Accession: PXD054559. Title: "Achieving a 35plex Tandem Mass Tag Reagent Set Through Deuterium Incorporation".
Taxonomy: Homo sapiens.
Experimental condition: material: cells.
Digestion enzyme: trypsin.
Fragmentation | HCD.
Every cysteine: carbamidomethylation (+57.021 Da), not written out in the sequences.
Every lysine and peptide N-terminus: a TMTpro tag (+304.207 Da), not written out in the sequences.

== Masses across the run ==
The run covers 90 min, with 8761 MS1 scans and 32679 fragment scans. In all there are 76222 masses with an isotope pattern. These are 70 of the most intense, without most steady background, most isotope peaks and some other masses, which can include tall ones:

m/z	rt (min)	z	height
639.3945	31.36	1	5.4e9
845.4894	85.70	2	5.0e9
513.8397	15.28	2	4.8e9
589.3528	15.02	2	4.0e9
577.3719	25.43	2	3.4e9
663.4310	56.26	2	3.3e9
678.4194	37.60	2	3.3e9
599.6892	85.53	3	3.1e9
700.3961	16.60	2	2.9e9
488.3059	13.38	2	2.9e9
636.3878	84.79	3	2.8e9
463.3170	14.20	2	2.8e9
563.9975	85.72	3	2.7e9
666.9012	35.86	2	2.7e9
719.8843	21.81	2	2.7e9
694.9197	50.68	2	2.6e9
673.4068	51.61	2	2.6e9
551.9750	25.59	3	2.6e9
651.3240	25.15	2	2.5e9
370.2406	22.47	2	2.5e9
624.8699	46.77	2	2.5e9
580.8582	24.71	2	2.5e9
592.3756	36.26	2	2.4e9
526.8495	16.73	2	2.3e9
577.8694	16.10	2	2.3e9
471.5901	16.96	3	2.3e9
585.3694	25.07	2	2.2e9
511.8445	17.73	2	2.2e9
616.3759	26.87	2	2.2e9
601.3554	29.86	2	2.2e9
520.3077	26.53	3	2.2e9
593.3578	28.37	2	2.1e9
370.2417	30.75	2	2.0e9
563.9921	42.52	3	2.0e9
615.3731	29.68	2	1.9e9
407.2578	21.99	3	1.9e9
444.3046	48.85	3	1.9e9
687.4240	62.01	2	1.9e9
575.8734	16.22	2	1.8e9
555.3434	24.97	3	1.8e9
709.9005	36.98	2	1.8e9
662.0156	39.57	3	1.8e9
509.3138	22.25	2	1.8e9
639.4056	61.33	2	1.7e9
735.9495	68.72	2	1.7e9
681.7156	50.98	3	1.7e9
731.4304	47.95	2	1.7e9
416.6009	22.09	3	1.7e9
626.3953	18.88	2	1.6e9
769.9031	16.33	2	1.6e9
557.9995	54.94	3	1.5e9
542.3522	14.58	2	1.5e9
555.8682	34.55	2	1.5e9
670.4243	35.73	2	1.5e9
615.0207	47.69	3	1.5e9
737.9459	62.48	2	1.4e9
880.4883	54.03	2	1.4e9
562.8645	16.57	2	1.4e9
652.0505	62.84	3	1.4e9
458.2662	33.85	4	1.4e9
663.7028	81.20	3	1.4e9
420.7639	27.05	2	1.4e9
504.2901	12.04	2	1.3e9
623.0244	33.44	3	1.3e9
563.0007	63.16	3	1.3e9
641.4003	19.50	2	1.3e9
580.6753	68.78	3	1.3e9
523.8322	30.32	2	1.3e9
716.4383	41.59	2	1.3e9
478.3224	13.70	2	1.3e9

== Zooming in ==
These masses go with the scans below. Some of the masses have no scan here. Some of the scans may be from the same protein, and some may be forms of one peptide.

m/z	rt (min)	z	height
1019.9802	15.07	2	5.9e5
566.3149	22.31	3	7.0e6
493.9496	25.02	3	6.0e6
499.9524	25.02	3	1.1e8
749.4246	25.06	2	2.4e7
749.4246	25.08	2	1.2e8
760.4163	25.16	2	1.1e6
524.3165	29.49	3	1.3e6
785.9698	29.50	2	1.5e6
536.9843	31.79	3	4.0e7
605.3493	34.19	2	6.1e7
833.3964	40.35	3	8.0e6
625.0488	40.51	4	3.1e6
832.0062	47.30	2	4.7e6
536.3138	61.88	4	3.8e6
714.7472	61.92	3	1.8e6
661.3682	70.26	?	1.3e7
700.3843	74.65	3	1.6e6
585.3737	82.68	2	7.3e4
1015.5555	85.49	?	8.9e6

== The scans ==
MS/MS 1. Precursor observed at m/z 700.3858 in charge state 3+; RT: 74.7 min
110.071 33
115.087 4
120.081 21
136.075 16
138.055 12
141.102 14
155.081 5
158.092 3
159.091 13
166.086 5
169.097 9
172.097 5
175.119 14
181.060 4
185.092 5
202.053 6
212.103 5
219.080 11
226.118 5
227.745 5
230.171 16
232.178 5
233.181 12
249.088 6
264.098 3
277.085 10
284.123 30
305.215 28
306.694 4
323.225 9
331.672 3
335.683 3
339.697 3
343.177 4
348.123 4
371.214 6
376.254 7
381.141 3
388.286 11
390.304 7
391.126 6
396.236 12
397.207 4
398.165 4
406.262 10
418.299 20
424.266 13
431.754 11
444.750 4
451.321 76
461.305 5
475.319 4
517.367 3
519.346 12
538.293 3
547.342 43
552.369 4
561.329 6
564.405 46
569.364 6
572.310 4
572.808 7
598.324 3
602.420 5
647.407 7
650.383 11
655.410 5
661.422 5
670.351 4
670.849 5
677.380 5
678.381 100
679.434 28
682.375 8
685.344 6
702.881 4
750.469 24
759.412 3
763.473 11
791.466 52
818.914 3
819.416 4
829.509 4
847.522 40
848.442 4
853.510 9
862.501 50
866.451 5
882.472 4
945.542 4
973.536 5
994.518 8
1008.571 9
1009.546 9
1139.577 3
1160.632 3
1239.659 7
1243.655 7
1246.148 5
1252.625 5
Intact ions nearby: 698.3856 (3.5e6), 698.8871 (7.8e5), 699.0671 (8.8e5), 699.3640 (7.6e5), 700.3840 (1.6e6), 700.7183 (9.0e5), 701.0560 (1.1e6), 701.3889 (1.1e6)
Explained peaks: y1 +K at 451.321, y2 +L at 564.405, y3 +D at 679.434, y4 +A at 750.469, y5 +P at 847.522, y5++ at 424.266, b1 +L at 418.299, b2 +E at 547.342, b3 +M at 678.381, b4 +I at 791.466, b5 +A at 862.501, b6 +M(+15.99) at 1009.546, b8 +EN at 1252.625, y3-H2O at 661.422, y5-H2O at 829.509, b6-CH4SO at 945.542, a1 at 390.304, a2 at 519.346, a3 at 650.383, a4 at 763.473, PA-CO internal at 141.102, PA internal at 169.097, NP internal at 212.103, AM(+15.99) internal at 219.080, M(+15.99)E internal at 277.085, PAD internal at 284.123, AM(+15.99)E internal at 348.123, M(+15.99)EN internal at 391.126, PADL internal at 397.207, NPAD internal at 398.165, cleaved tag at 305.215
Peptide call: LEMIAM(+15.99)ENPADLK 99%

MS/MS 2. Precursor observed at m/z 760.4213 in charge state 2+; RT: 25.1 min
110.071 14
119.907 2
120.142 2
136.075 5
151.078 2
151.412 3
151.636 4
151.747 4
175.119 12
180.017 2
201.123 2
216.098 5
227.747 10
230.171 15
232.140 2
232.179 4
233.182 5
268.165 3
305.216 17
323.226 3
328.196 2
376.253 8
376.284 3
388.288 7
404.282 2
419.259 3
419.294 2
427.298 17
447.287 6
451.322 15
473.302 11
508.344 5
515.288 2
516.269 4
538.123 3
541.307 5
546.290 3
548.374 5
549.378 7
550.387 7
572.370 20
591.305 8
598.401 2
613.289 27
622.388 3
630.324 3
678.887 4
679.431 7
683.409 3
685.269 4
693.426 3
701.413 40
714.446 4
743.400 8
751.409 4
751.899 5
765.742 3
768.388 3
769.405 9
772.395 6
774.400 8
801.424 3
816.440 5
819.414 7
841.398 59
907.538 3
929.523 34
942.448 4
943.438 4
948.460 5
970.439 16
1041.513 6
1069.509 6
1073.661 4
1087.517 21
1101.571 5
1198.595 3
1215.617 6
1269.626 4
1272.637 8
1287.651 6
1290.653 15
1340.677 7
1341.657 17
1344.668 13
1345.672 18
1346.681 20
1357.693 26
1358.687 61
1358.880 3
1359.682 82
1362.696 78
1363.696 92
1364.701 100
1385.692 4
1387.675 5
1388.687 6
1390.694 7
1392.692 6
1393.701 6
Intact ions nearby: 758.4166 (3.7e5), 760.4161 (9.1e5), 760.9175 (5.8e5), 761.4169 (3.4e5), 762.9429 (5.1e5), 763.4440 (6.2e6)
Explained peaks: y1 +K at 451.322, y2 +V at 550.387, y3 +E at 679.431, y4 +D(+21.98) at 816.440, y5 +L at 929.523, y7 +GD at 1101.571, b1 +N at 419.259, b3 +GD at 591.305, b5 +LD(+21.98) at 841.398, b6 +E at 970.439, b7 +V at 1069.509, a6 at 942.448, a7 at 1041.513, p-H2O++ at 751.409, p-NH3++ at 751.899, cleaved tag at 305.216
Peptide call: NGDLDEVK plus a sodium ion in place of a proton (+21.982 Da), site not determined 40% or anything else 60%

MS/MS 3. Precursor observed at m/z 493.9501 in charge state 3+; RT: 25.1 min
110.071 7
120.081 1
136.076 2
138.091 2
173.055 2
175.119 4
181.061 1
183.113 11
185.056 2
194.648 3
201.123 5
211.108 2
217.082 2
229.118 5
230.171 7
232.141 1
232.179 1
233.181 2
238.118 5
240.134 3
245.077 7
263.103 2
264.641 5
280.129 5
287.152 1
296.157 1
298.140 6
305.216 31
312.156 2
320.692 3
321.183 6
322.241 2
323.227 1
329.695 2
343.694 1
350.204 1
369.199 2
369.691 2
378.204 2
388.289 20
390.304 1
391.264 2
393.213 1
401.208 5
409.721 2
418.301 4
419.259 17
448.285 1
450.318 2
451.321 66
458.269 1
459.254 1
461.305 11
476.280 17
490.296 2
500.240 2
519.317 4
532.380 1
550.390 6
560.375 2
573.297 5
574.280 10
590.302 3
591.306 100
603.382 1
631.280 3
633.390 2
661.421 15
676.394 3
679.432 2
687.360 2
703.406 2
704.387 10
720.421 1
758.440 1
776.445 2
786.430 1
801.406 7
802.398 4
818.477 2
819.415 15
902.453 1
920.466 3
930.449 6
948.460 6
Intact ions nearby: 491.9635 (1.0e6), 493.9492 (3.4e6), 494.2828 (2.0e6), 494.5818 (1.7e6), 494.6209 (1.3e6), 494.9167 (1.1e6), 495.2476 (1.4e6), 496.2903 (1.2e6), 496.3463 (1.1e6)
Explained peaks: y1 +K at 451.321, y2 +V at 550.390, y3 +E at 679.432, y4 +D(-18.01) at 776.445, b1 +N at 419.259, b2 +G at 476.280, b3 +D at 591.306, b4 +L at 704.387, b5 +D(-18.01) at 801.406, b6 +E at 930.449, y2-H2O at 532.380, y3-H2O at 661.421, y4-H2O at 758.440, b2-H2O at 458.269, b2-NH3 at 459.254, b3-H2O at 573.297, b3-NH3 at 574.280, b4-NH3 at 687.360, a1 at 391.264, a2 at 448.285, a4 at 676.394, a6 at 902.453, GD internal at 173.055, LD(-18.01)-CO internal at 183.113, DL-CO internal at 201.123, LD(-18.01) internal at 211.108, DL internal at 229.118, cleaved tag at 305.216
Peptide call: NGDLD(-18.01)EVK 80% or NGDLDE(-18.01)VK 10%
The site of the modification is ambiguous.

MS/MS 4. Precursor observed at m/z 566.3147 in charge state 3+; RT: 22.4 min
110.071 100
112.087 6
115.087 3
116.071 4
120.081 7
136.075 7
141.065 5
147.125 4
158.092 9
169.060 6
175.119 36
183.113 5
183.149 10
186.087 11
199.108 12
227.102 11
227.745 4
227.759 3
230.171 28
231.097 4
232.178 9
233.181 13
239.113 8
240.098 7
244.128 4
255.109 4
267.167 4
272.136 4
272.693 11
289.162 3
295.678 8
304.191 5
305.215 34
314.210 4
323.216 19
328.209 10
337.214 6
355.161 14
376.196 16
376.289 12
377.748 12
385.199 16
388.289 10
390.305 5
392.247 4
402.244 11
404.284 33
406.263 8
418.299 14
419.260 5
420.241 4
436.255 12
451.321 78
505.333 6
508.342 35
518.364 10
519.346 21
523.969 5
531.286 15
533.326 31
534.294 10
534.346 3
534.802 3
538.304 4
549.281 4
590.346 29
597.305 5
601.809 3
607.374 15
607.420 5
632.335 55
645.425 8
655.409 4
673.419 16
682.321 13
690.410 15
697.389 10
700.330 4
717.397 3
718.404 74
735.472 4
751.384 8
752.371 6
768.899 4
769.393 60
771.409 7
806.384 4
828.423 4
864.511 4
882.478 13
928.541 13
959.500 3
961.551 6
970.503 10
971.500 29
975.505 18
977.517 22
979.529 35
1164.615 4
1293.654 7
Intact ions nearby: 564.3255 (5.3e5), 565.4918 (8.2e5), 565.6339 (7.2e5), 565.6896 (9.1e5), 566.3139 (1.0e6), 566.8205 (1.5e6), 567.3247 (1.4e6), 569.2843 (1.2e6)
Explained peaks: y1 +R at 175.119, y2 +N at 289.162, y3 +L at 402.244, y4 +E at 531.286, y5 +T at 632.335, y6 +H at 769.393, y6++ at 385.199, y7 +L at 882.478, y8 +P at 979.529, y10 +GQ at 1164.615, y11 +E at 1293.654, b1 +V at 404.284, b2 +E at 533.326, b3 +G at 590.346, b4 +Q at 718.404, b6 +PL at 928.541, y1-NH3 at 158.092, y2-NH3 at 272.136, y6-H2O at 751.384, y6-NH3 at 752.371, y6-H2O++ at 376.196, a1 at 376.289, a2 at 505.333, a4 at 690.410, GQ internal at 186.087, TE internal at 231.097, HT internal at 239.113, imm. H at 110.071, imm. R-NH3 at 112.087, cleaved tag at 305.215
Peptide call: VEGQPLHTELNR 99%

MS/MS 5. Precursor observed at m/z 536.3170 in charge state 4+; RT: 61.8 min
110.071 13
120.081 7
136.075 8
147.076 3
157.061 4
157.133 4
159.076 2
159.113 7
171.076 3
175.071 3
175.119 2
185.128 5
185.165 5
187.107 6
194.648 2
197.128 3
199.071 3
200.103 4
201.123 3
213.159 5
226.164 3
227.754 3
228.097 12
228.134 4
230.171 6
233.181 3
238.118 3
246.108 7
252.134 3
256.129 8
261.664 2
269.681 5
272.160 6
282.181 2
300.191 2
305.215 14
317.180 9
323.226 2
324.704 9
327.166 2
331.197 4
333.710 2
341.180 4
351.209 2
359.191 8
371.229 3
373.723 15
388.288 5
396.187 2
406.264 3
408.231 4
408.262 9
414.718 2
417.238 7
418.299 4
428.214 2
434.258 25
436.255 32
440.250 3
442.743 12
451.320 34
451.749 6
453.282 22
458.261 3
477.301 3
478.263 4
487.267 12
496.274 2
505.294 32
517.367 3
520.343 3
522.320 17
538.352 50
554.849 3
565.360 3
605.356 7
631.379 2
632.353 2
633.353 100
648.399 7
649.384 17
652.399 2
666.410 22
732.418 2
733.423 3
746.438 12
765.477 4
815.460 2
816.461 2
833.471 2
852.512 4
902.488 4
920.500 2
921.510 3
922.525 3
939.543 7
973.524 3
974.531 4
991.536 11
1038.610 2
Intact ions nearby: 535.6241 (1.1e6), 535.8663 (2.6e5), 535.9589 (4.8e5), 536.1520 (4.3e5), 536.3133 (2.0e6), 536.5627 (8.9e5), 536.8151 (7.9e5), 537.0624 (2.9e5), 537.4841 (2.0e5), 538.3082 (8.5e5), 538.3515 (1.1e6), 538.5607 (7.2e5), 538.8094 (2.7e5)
Explained peaks: y1 +K at 451.320, y1++ at 226.164, y2 +S at 538.352, y2++ at 269.681, y3 +Q at 666.410, y3++ at 333.710, y4 +V at 765.477, y5 +S at 852.512, y6 +S at 939.543, y7 +V at 1038.610, b1 +E at 434.258, b2 +A at 505.294, b3 +Q at 633.353, b4 +I at 746.438, b5 +S at 833.471, b6 +S at 920.500, b7 +A at 991.536, y2-H2O at 520.343, y3-H2O at 648.399, y3-NH3 at 649.384, y3-H2O++ at 324.704, y6-NH3 at 922.525, b5-H2O at 815.460, b6-H2O at 902.488, b7-H2O at 973.524, a1 at 406.264, a2 at 477.301, a3 at 605.356, SS-CO internal at 147.076, SS-H2O internal at 157.061, AI-CO internal at 157.133, SA internal at 159.076, VS-CO internal at 159.113, SS internal at 175.071, AI internal at 185.128, IV-CO internal at 185.165, VS internal at 187.107, AQ internal at 200.103, IS internal at 201.123, IV internal at 213.159, SSA-H2O internal at 228.097, VQ internal at 228.134, SSA internal at 246.108, SAI internal at 272.160, IVS-H2O internal at 282.181, IVS internal at 300.191, ISSA internal at 359.191, SAIV internal at 371.229, cleaved tag at 305.215
Peptide call: EAQISSAIVSSVQSK 90%

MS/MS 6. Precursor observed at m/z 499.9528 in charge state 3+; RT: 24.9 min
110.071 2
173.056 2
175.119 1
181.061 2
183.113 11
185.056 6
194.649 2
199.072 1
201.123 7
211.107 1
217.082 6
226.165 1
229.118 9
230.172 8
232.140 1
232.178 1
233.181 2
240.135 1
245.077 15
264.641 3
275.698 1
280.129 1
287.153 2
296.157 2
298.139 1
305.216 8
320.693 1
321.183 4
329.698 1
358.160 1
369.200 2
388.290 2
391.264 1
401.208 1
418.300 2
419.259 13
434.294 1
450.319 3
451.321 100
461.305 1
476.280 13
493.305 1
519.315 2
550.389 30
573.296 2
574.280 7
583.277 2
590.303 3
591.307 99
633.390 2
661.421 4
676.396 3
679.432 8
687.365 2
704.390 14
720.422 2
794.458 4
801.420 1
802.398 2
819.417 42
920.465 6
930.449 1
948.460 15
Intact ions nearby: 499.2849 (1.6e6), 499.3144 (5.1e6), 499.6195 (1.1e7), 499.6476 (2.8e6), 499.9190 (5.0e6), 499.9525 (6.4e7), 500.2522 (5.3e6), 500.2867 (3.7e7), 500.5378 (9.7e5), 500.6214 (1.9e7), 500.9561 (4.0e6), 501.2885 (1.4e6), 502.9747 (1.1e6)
Explained peaks: y1 +K at 451.321, y1++ at 226.165, y2 +V at 550.389, y2++ at 275.698, y3 +E at 679.432, y4 +D at 794.458, b1 +N at 419.259, b2 +G at 476.280, b3 +D at 591.307, b4 +L at 704.390, b5 +D at 819.417, b6 +E at 948.460, y1-NH3 at 434.294, y3-H2O at 661.421, b3-H2O at 573.296, b3-NH3 at 574.280, b4-NH3 at 687.365, b5-NH3 at 802.398, b6-H2O at 930.449, a1 at 391.264, a4 at 676.396, a6 at 920.465, GD internal at 173.056, DL-CO internal at 201.123, DE-CO internal at 217.082, DL internal at 229.118, DE internal at 245.077, LDE internal at 358.160, cleaved tag at 305.216
Peptide call: NGDLDEVK 99%

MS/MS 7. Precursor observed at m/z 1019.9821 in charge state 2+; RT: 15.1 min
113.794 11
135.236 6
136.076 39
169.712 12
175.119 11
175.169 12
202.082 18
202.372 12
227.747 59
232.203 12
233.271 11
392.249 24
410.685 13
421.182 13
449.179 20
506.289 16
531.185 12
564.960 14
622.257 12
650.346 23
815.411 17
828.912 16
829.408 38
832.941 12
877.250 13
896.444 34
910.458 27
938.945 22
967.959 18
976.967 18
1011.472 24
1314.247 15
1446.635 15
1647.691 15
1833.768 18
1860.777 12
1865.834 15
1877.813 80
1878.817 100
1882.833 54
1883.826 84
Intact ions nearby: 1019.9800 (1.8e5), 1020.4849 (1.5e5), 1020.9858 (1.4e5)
Explained peaks: no ion series assigned
Peptide call: not identified

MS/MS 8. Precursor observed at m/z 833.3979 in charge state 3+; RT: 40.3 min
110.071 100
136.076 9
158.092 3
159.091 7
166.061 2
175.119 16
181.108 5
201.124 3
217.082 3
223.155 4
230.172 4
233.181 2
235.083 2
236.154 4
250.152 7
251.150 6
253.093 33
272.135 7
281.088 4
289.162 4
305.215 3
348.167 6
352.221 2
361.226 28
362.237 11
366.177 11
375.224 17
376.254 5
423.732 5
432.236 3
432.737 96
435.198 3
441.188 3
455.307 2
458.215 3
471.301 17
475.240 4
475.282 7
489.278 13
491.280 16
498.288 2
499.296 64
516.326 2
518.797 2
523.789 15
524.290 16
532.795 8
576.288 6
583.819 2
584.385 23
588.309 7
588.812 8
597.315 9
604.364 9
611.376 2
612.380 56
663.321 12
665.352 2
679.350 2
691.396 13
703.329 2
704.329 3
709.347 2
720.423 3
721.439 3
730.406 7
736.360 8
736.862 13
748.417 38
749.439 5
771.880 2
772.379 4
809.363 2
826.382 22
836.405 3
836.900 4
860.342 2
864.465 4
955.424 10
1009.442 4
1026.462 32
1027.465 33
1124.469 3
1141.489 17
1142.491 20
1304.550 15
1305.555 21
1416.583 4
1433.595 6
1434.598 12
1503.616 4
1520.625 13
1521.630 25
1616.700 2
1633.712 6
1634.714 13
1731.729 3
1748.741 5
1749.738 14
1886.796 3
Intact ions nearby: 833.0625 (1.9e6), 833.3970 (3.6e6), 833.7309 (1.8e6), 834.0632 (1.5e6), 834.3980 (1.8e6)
Explained peaks: y1 +R at 175.119, y2 +N at 289.162, y3 +W at 475.240, y4 +T at 576.288, y5 +S at 663.321, y6 +Y at 826.382, y7 +E at 955.424, y8 +A at 1026.462, y9 +D at 1141.489, y10 +Y at 1304.550, y11 +E at 1433.595, y12 +S at 1520.625, y13 +L at 1633.712, y14 +D at 1748.741, b1 +G at 362.237, b2 +H at 499.296, b2++ at 250.152, b3 +L at 612.380, b4 +H at 749.439, b4++ at 375.224, b5 +D at 864.465, b5++ at 432.737, b6++ +L at 489.278, b7++ +S at 532.795, b8++ +E at 597.315, b10++ +YD at 736.360, b11++ +A at 771.880, b12++ +E at 836.405, y1-NH3 at 158.092, y2-NH3 at 272.135, y3-NH3 at 458.215, y6-NH3 at 809.363, y8-NH3 at 1009.442, y9-NH3 at 1124.469, y11-NH3 at 1416.583, y12-NH3 at 1503.616, y13-NH3 at 1616.700, y14-NH3 at 1731.729, b5-H2O++ at 423.732, b7-H2O++ at 523.789, b8-H2O++ at 588.309, a2 at 471.301, a3 at 584.385, a4 at 721.439, LS internal at 201.124, SE internal at 217.082, HL-CO internal at 223.155, HL internal at 251.150, HD internal at 253.093, LHD internal at 366.177, imm. H at 110.071, imm. Y at 136.076, imm. W at 159.091, cleaved tag at 305.215, b7-H2O++ iso1 at 524.290, b8-H2O++ iso1 at 588.812, b10++ iso1 at 736.862, b11++ iso1 at 772.379, b12++ iso1 at 836.900, y8 iso1 at 1027.465, y9 iso1 at 1142.491, y10 iso1 at 1305.555, y11 iso1 at 1434.598, y12 iso1 at 1521.630, y13 iso1 at 1634.714, y14 iso1 at 1749.738
Peptide call: GHLHDLSEYDAEYSTWNR isolated at M+1 99%

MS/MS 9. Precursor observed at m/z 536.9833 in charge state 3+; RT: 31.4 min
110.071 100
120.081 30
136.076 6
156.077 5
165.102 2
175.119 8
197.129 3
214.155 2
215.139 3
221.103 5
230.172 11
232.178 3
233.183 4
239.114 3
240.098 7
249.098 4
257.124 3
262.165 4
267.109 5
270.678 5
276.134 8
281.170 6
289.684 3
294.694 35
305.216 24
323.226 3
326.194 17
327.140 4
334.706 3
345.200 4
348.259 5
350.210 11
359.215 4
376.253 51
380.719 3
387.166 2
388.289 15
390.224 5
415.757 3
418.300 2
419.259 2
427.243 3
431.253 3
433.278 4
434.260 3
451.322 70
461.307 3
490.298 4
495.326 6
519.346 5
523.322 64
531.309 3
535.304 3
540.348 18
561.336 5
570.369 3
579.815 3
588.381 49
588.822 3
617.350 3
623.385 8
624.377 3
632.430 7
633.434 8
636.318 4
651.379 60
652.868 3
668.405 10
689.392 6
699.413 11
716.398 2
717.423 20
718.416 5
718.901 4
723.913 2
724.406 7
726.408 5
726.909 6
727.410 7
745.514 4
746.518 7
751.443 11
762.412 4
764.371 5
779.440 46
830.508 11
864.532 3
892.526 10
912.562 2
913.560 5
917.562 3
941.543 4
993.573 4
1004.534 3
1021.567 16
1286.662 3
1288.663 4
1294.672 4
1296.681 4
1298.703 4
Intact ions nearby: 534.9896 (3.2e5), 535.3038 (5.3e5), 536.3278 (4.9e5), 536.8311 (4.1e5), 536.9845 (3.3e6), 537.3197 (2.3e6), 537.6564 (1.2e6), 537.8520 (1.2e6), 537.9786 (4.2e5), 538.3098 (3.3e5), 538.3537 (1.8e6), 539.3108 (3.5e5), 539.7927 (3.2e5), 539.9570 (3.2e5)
Explained peaks: y1 +K at 451.322, y2 +H at 588.381, y2++ at 294.694, y3 +E at 717.423, y3++ at 359.215, y4 +L at 830.508, y4++ at 415.757, y7++ +FQQ at 617.350, b1 +A at 376.253, b2 +F at 523.322, b3 +Q at 651.379, b4 +Q at 779.440, b5 +L at 892.526, b6 +E at 1021.567, b7++ +H at 579.815, y2-H2O at 570.369, y3-H2O at 699.413, y3-H2O++ at 350.210, y5-NH3 at 941.543, y6-NH3++ at 535.304, b4-NH3 at 762.412, b6-NH3 at 1004.534, a1 at 348.259, a2 at 495.326, a3 at 623.385, a4 at 751.443, a5 at 864.532, a6 at 993.573, p-NH3+++ at 531.309, EH-CO internal at 239.114, EH-H2O internal at 249.098, QQ internal at 257.124, EH internal at 267.109, FQ internal at 276.134, imm. H at 110.071, imm. F at 120.081, cleaved tag at 305.216
Peptide call: AFQQLEHK 99%

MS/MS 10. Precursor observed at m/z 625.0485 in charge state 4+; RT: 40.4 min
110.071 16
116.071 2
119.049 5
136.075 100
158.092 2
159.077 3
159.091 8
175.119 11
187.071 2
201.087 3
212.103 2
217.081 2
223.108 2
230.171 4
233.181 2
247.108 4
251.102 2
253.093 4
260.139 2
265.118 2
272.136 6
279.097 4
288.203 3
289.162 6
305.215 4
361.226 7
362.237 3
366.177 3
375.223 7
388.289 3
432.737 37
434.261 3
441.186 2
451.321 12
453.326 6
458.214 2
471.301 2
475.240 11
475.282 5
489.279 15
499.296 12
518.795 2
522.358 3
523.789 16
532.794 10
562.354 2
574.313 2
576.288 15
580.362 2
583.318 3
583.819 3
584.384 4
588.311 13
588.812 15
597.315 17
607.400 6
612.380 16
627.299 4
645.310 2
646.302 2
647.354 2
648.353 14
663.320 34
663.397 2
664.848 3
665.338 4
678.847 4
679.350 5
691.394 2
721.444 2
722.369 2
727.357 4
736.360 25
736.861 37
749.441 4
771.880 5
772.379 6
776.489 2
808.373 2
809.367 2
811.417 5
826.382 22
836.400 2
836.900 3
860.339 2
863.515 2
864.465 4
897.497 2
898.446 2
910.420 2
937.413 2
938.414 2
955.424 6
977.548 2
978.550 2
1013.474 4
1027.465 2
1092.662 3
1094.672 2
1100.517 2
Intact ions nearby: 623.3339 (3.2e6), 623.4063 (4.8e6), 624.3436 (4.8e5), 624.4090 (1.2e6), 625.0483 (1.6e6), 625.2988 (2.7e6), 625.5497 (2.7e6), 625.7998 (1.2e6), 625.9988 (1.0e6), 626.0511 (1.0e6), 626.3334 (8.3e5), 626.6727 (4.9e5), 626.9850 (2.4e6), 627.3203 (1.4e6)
Explained peaks: y1 +R at 175.119, y2 +N at 289.162, y3 +W at 475.240, y4 +T at 576.288, y5 +S at 663.320, y6 +Y at 826.382, y7 +E at 955.424, b1 +G at 362.237, b2 +H at 499.296, b3 +L at 612.380, b4 +H at 749.441, b4++ at 375.223, b5 +D at 864.465, b5++ at 432.737, b6 +L at 977.548, b6++ at 489.279, b7++ +S at 532.794, b8++ +E at 597.315, b9++ +Y at 678.847, b10++ +D at 736.360, b11++ +A at 771.880, b12++ +E at 836.400, y1-NH3 at 158.092, y2-NH3 at 272.136, y3-NH3 at 458.214, y5-H2O at 645.310, y6-H2O at 808.373, y7-H2O at 937.413, b7-H2O++ at 523.789, b8-H2O++ at 588.311, b10-H2O++ at 727.357, a2 at 471.301, a3 at 584.384, a4 at 721.444, DA-CO internal at 159.077, DA internal at 187.071, AE internal at 201.087, SE internal at 217.081, YS-CO internal at 223.108, YS internal at 251.102, HD internal at 253.093, YD internal at 279.097, LHD internal at 366.177, imm. H at 110.071, imm. Y at 136.075, imm. W at 159.091, cleaved tag at 305.215, b8-H2O++ iso1 at 588.812, b9++ iso1 at 679.350, b10++ iso1 at 736.861, b11++ iso1 at 772.379, b12++ iso1 at 836.900, y7-H2O iso1 at 938.414, b6 iso1 at 978.550
Peptide call: GHLHDLSEYDAEYSTWNR 99%

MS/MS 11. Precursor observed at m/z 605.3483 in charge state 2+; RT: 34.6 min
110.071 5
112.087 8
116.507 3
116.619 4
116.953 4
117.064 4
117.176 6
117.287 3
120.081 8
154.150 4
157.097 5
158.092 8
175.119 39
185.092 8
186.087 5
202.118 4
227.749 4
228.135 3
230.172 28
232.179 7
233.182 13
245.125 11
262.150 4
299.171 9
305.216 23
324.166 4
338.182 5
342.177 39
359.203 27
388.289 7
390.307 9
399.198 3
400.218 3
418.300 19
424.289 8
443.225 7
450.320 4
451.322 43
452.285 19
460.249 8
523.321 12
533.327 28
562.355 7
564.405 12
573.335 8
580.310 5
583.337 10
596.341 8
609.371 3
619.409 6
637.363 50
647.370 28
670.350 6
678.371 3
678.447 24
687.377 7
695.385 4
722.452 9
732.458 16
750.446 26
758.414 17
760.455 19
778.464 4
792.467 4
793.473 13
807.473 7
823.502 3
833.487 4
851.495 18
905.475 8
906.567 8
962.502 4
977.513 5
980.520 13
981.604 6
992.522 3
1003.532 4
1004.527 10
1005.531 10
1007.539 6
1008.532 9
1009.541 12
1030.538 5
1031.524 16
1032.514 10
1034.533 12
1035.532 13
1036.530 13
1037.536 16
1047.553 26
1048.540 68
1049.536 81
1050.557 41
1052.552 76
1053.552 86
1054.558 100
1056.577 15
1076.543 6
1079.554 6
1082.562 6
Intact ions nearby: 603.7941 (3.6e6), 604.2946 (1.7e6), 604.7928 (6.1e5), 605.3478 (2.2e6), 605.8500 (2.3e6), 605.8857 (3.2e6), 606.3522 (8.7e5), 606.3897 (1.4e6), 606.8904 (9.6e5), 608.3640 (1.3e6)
Explained peaks: y1 +R at 175.119, y2 +S at 262.150, y3 +P at 359.203, y4 +T at 460.249, y5 +L at 573.335, y6 +N at 687.377, y7 +A at 758.414, b1 +F at 452.285, b2 +A at 523.321, b3 +N at 637.363, b4 +L at 750.446, b5 +T at 851.495, y1-NH3 at 158.092, y2-NH3 at 245.125, y3-NH3 at 342.177, y4-NH3 at 443.225, y6-NH3 at 670.350, b5-H2O at 833.487, a1 at 424.289, a3 at 609.371, a4 at 722.452, a5 at 823.502, p-H2O++ at 596.341, ANL internal at 299.171, ANLT internal at 400.218, imm. R-NH3 at 112.087, imm. F at 120.081, cleaved tag at 305.216
Peptide call: FANLTPSR 99%

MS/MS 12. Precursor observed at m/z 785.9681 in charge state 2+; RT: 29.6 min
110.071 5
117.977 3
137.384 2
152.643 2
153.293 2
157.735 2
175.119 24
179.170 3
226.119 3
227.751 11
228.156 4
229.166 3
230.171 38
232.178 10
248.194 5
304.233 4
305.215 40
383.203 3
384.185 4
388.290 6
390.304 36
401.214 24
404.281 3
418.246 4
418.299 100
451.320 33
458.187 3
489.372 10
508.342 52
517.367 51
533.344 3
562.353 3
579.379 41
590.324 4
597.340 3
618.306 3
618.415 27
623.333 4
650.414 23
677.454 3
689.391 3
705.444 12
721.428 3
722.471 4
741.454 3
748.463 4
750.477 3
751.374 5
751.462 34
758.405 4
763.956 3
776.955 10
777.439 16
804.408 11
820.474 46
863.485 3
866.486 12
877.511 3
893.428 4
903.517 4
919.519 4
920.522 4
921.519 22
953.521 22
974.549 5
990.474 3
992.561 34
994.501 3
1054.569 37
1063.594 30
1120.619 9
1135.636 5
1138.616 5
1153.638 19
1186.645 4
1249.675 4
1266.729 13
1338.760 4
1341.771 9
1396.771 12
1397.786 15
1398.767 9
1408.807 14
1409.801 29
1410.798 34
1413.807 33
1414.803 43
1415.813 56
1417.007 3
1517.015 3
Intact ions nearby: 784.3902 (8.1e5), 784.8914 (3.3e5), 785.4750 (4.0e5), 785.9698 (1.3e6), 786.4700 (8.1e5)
Explained peaks: y1 +K at 451.320, y2 +G at 508.342, y3 +A at 579.379, y4 +A at 650.414, y5 +T at 751.462, y6 +D at 866.486, y7 +S at 953.521, y8 +T at 1054.569, y9 +V at 1153.638, b1 +L at 418.299, b2 +V at 517.367, b3 +T at 618.415, b4 +S at 705.444, b5 +D at 820.474, b6 +T at 921.519, b7 +A at 992.561, b8 +A at 1063.594, b9 +G at 1120.619, y3-NH3 at 562.353, y9-H2O at 1135.636, b6-H2O at 903.517, b7-H2O at 974.549, a1 at 390.304, a2 at 489.372, a4 at 677.454, p-H2O++ at 776.955, cleaved tag at 305.215
Peptide call: LVTSDTAAGK 99%

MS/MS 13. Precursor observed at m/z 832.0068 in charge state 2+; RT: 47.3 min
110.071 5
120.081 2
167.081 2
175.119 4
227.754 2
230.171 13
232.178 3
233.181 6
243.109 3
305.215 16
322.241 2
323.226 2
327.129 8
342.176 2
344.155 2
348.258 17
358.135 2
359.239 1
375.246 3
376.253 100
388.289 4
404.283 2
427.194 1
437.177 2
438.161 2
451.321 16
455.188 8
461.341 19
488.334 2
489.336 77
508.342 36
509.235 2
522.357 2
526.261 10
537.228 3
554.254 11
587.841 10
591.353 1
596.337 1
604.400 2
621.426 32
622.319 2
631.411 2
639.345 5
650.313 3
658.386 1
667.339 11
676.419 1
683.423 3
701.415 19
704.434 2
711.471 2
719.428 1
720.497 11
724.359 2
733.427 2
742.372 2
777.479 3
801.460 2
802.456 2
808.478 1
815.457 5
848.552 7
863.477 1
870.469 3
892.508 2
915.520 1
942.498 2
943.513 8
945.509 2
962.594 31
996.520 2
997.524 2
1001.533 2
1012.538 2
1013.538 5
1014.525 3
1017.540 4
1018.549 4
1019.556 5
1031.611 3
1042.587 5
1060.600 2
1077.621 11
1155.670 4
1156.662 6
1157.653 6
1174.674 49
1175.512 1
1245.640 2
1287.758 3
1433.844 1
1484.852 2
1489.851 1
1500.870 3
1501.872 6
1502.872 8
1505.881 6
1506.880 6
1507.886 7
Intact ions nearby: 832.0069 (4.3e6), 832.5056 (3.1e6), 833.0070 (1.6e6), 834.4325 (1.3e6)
Explained peaks: no ion series assigned
Peptide call: not identified

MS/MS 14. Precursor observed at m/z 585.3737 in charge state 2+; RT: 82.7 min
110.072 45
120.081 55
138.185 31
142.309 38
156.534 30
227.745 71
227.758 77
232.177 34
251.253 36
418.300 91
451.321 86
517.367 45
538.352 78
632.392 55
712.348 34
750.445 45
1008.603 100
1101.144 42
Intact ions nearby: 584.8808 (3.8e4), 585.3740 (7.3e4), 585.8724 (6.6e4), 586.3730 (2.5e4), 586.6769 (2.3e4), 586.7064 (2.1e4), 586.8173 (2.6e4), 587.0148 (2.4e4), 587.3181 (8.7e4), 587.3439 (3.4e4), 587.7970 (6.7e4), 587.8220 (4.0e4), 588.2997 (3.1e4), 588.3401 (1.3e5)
Explained peaks: no ion series assigned
Peptide call: no peptide assigned

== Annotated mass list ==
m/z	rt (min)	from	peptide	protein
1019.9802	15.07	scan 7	unassigned	-
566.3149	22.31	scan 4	VEGQPLHTELNR	ALX1
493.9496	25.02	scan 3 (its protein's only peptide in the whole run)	NGDLD(-18.01)EVK (site uncertain)	MTPN (rests on one peptide)
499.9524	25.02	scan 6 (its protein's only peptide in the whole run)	NGDLDEVK	MTPN (rests on one peptide)
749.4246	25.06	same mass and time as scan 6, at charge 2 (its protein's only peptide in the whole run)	NGDLDEVK	MTPN (rests on one peptide)
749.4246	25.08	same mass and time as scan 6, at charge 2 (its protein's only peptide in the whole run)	NGDLDEVK	MTPN (rests on one peptide)
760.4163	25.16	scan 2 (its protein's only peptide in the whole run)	NGDLDEVK with a sodium ion in place of a proton (+21.982 Da) (unlocalised) (only a guess)	MTPN, if the peptide is right (rests on one peptide)
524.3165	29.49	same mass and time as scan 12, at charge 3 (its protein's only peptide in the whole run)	LVTSDTAAGK	RNF135 (rests on one peptide)
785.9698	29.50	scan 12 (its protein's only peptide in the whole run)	LVTSDTAAGK	RNF135 (rests on one peptide)
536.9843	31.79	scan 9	AFQQLEHK	TSPYL1
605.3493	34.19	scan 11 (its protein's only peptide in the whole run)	FANLTPSR	SEC16A (rests on one peptide)
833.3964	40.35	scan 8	GHLHDLSEYDAEYSTWNR isolated at M+1	SFSWAP
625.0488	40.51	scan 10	GHLHDLSEYDAEYSTWNR	SFSWAP
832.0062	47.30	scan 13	unassigned	-
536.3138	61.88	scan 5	EAQISSAIVSSVQSK	SFSWAP
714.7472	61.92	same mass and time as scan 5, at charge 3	EAQISSAIVSSVQSK	SFSWAP
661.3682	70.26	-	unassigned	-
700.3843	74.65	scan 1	LEMIAM(+15.99)ENPADLK	UBE3A
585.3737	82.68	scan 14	unassigned	-
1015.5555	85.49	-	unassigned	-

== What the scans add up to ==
- Scans 5, 8 and 10: 2 peptides of Splicing factor, suppressor of white-apricot homolog (SFSWAP, Q12872). These scans cover residues 78-95 and 913-927 of its 951 residues.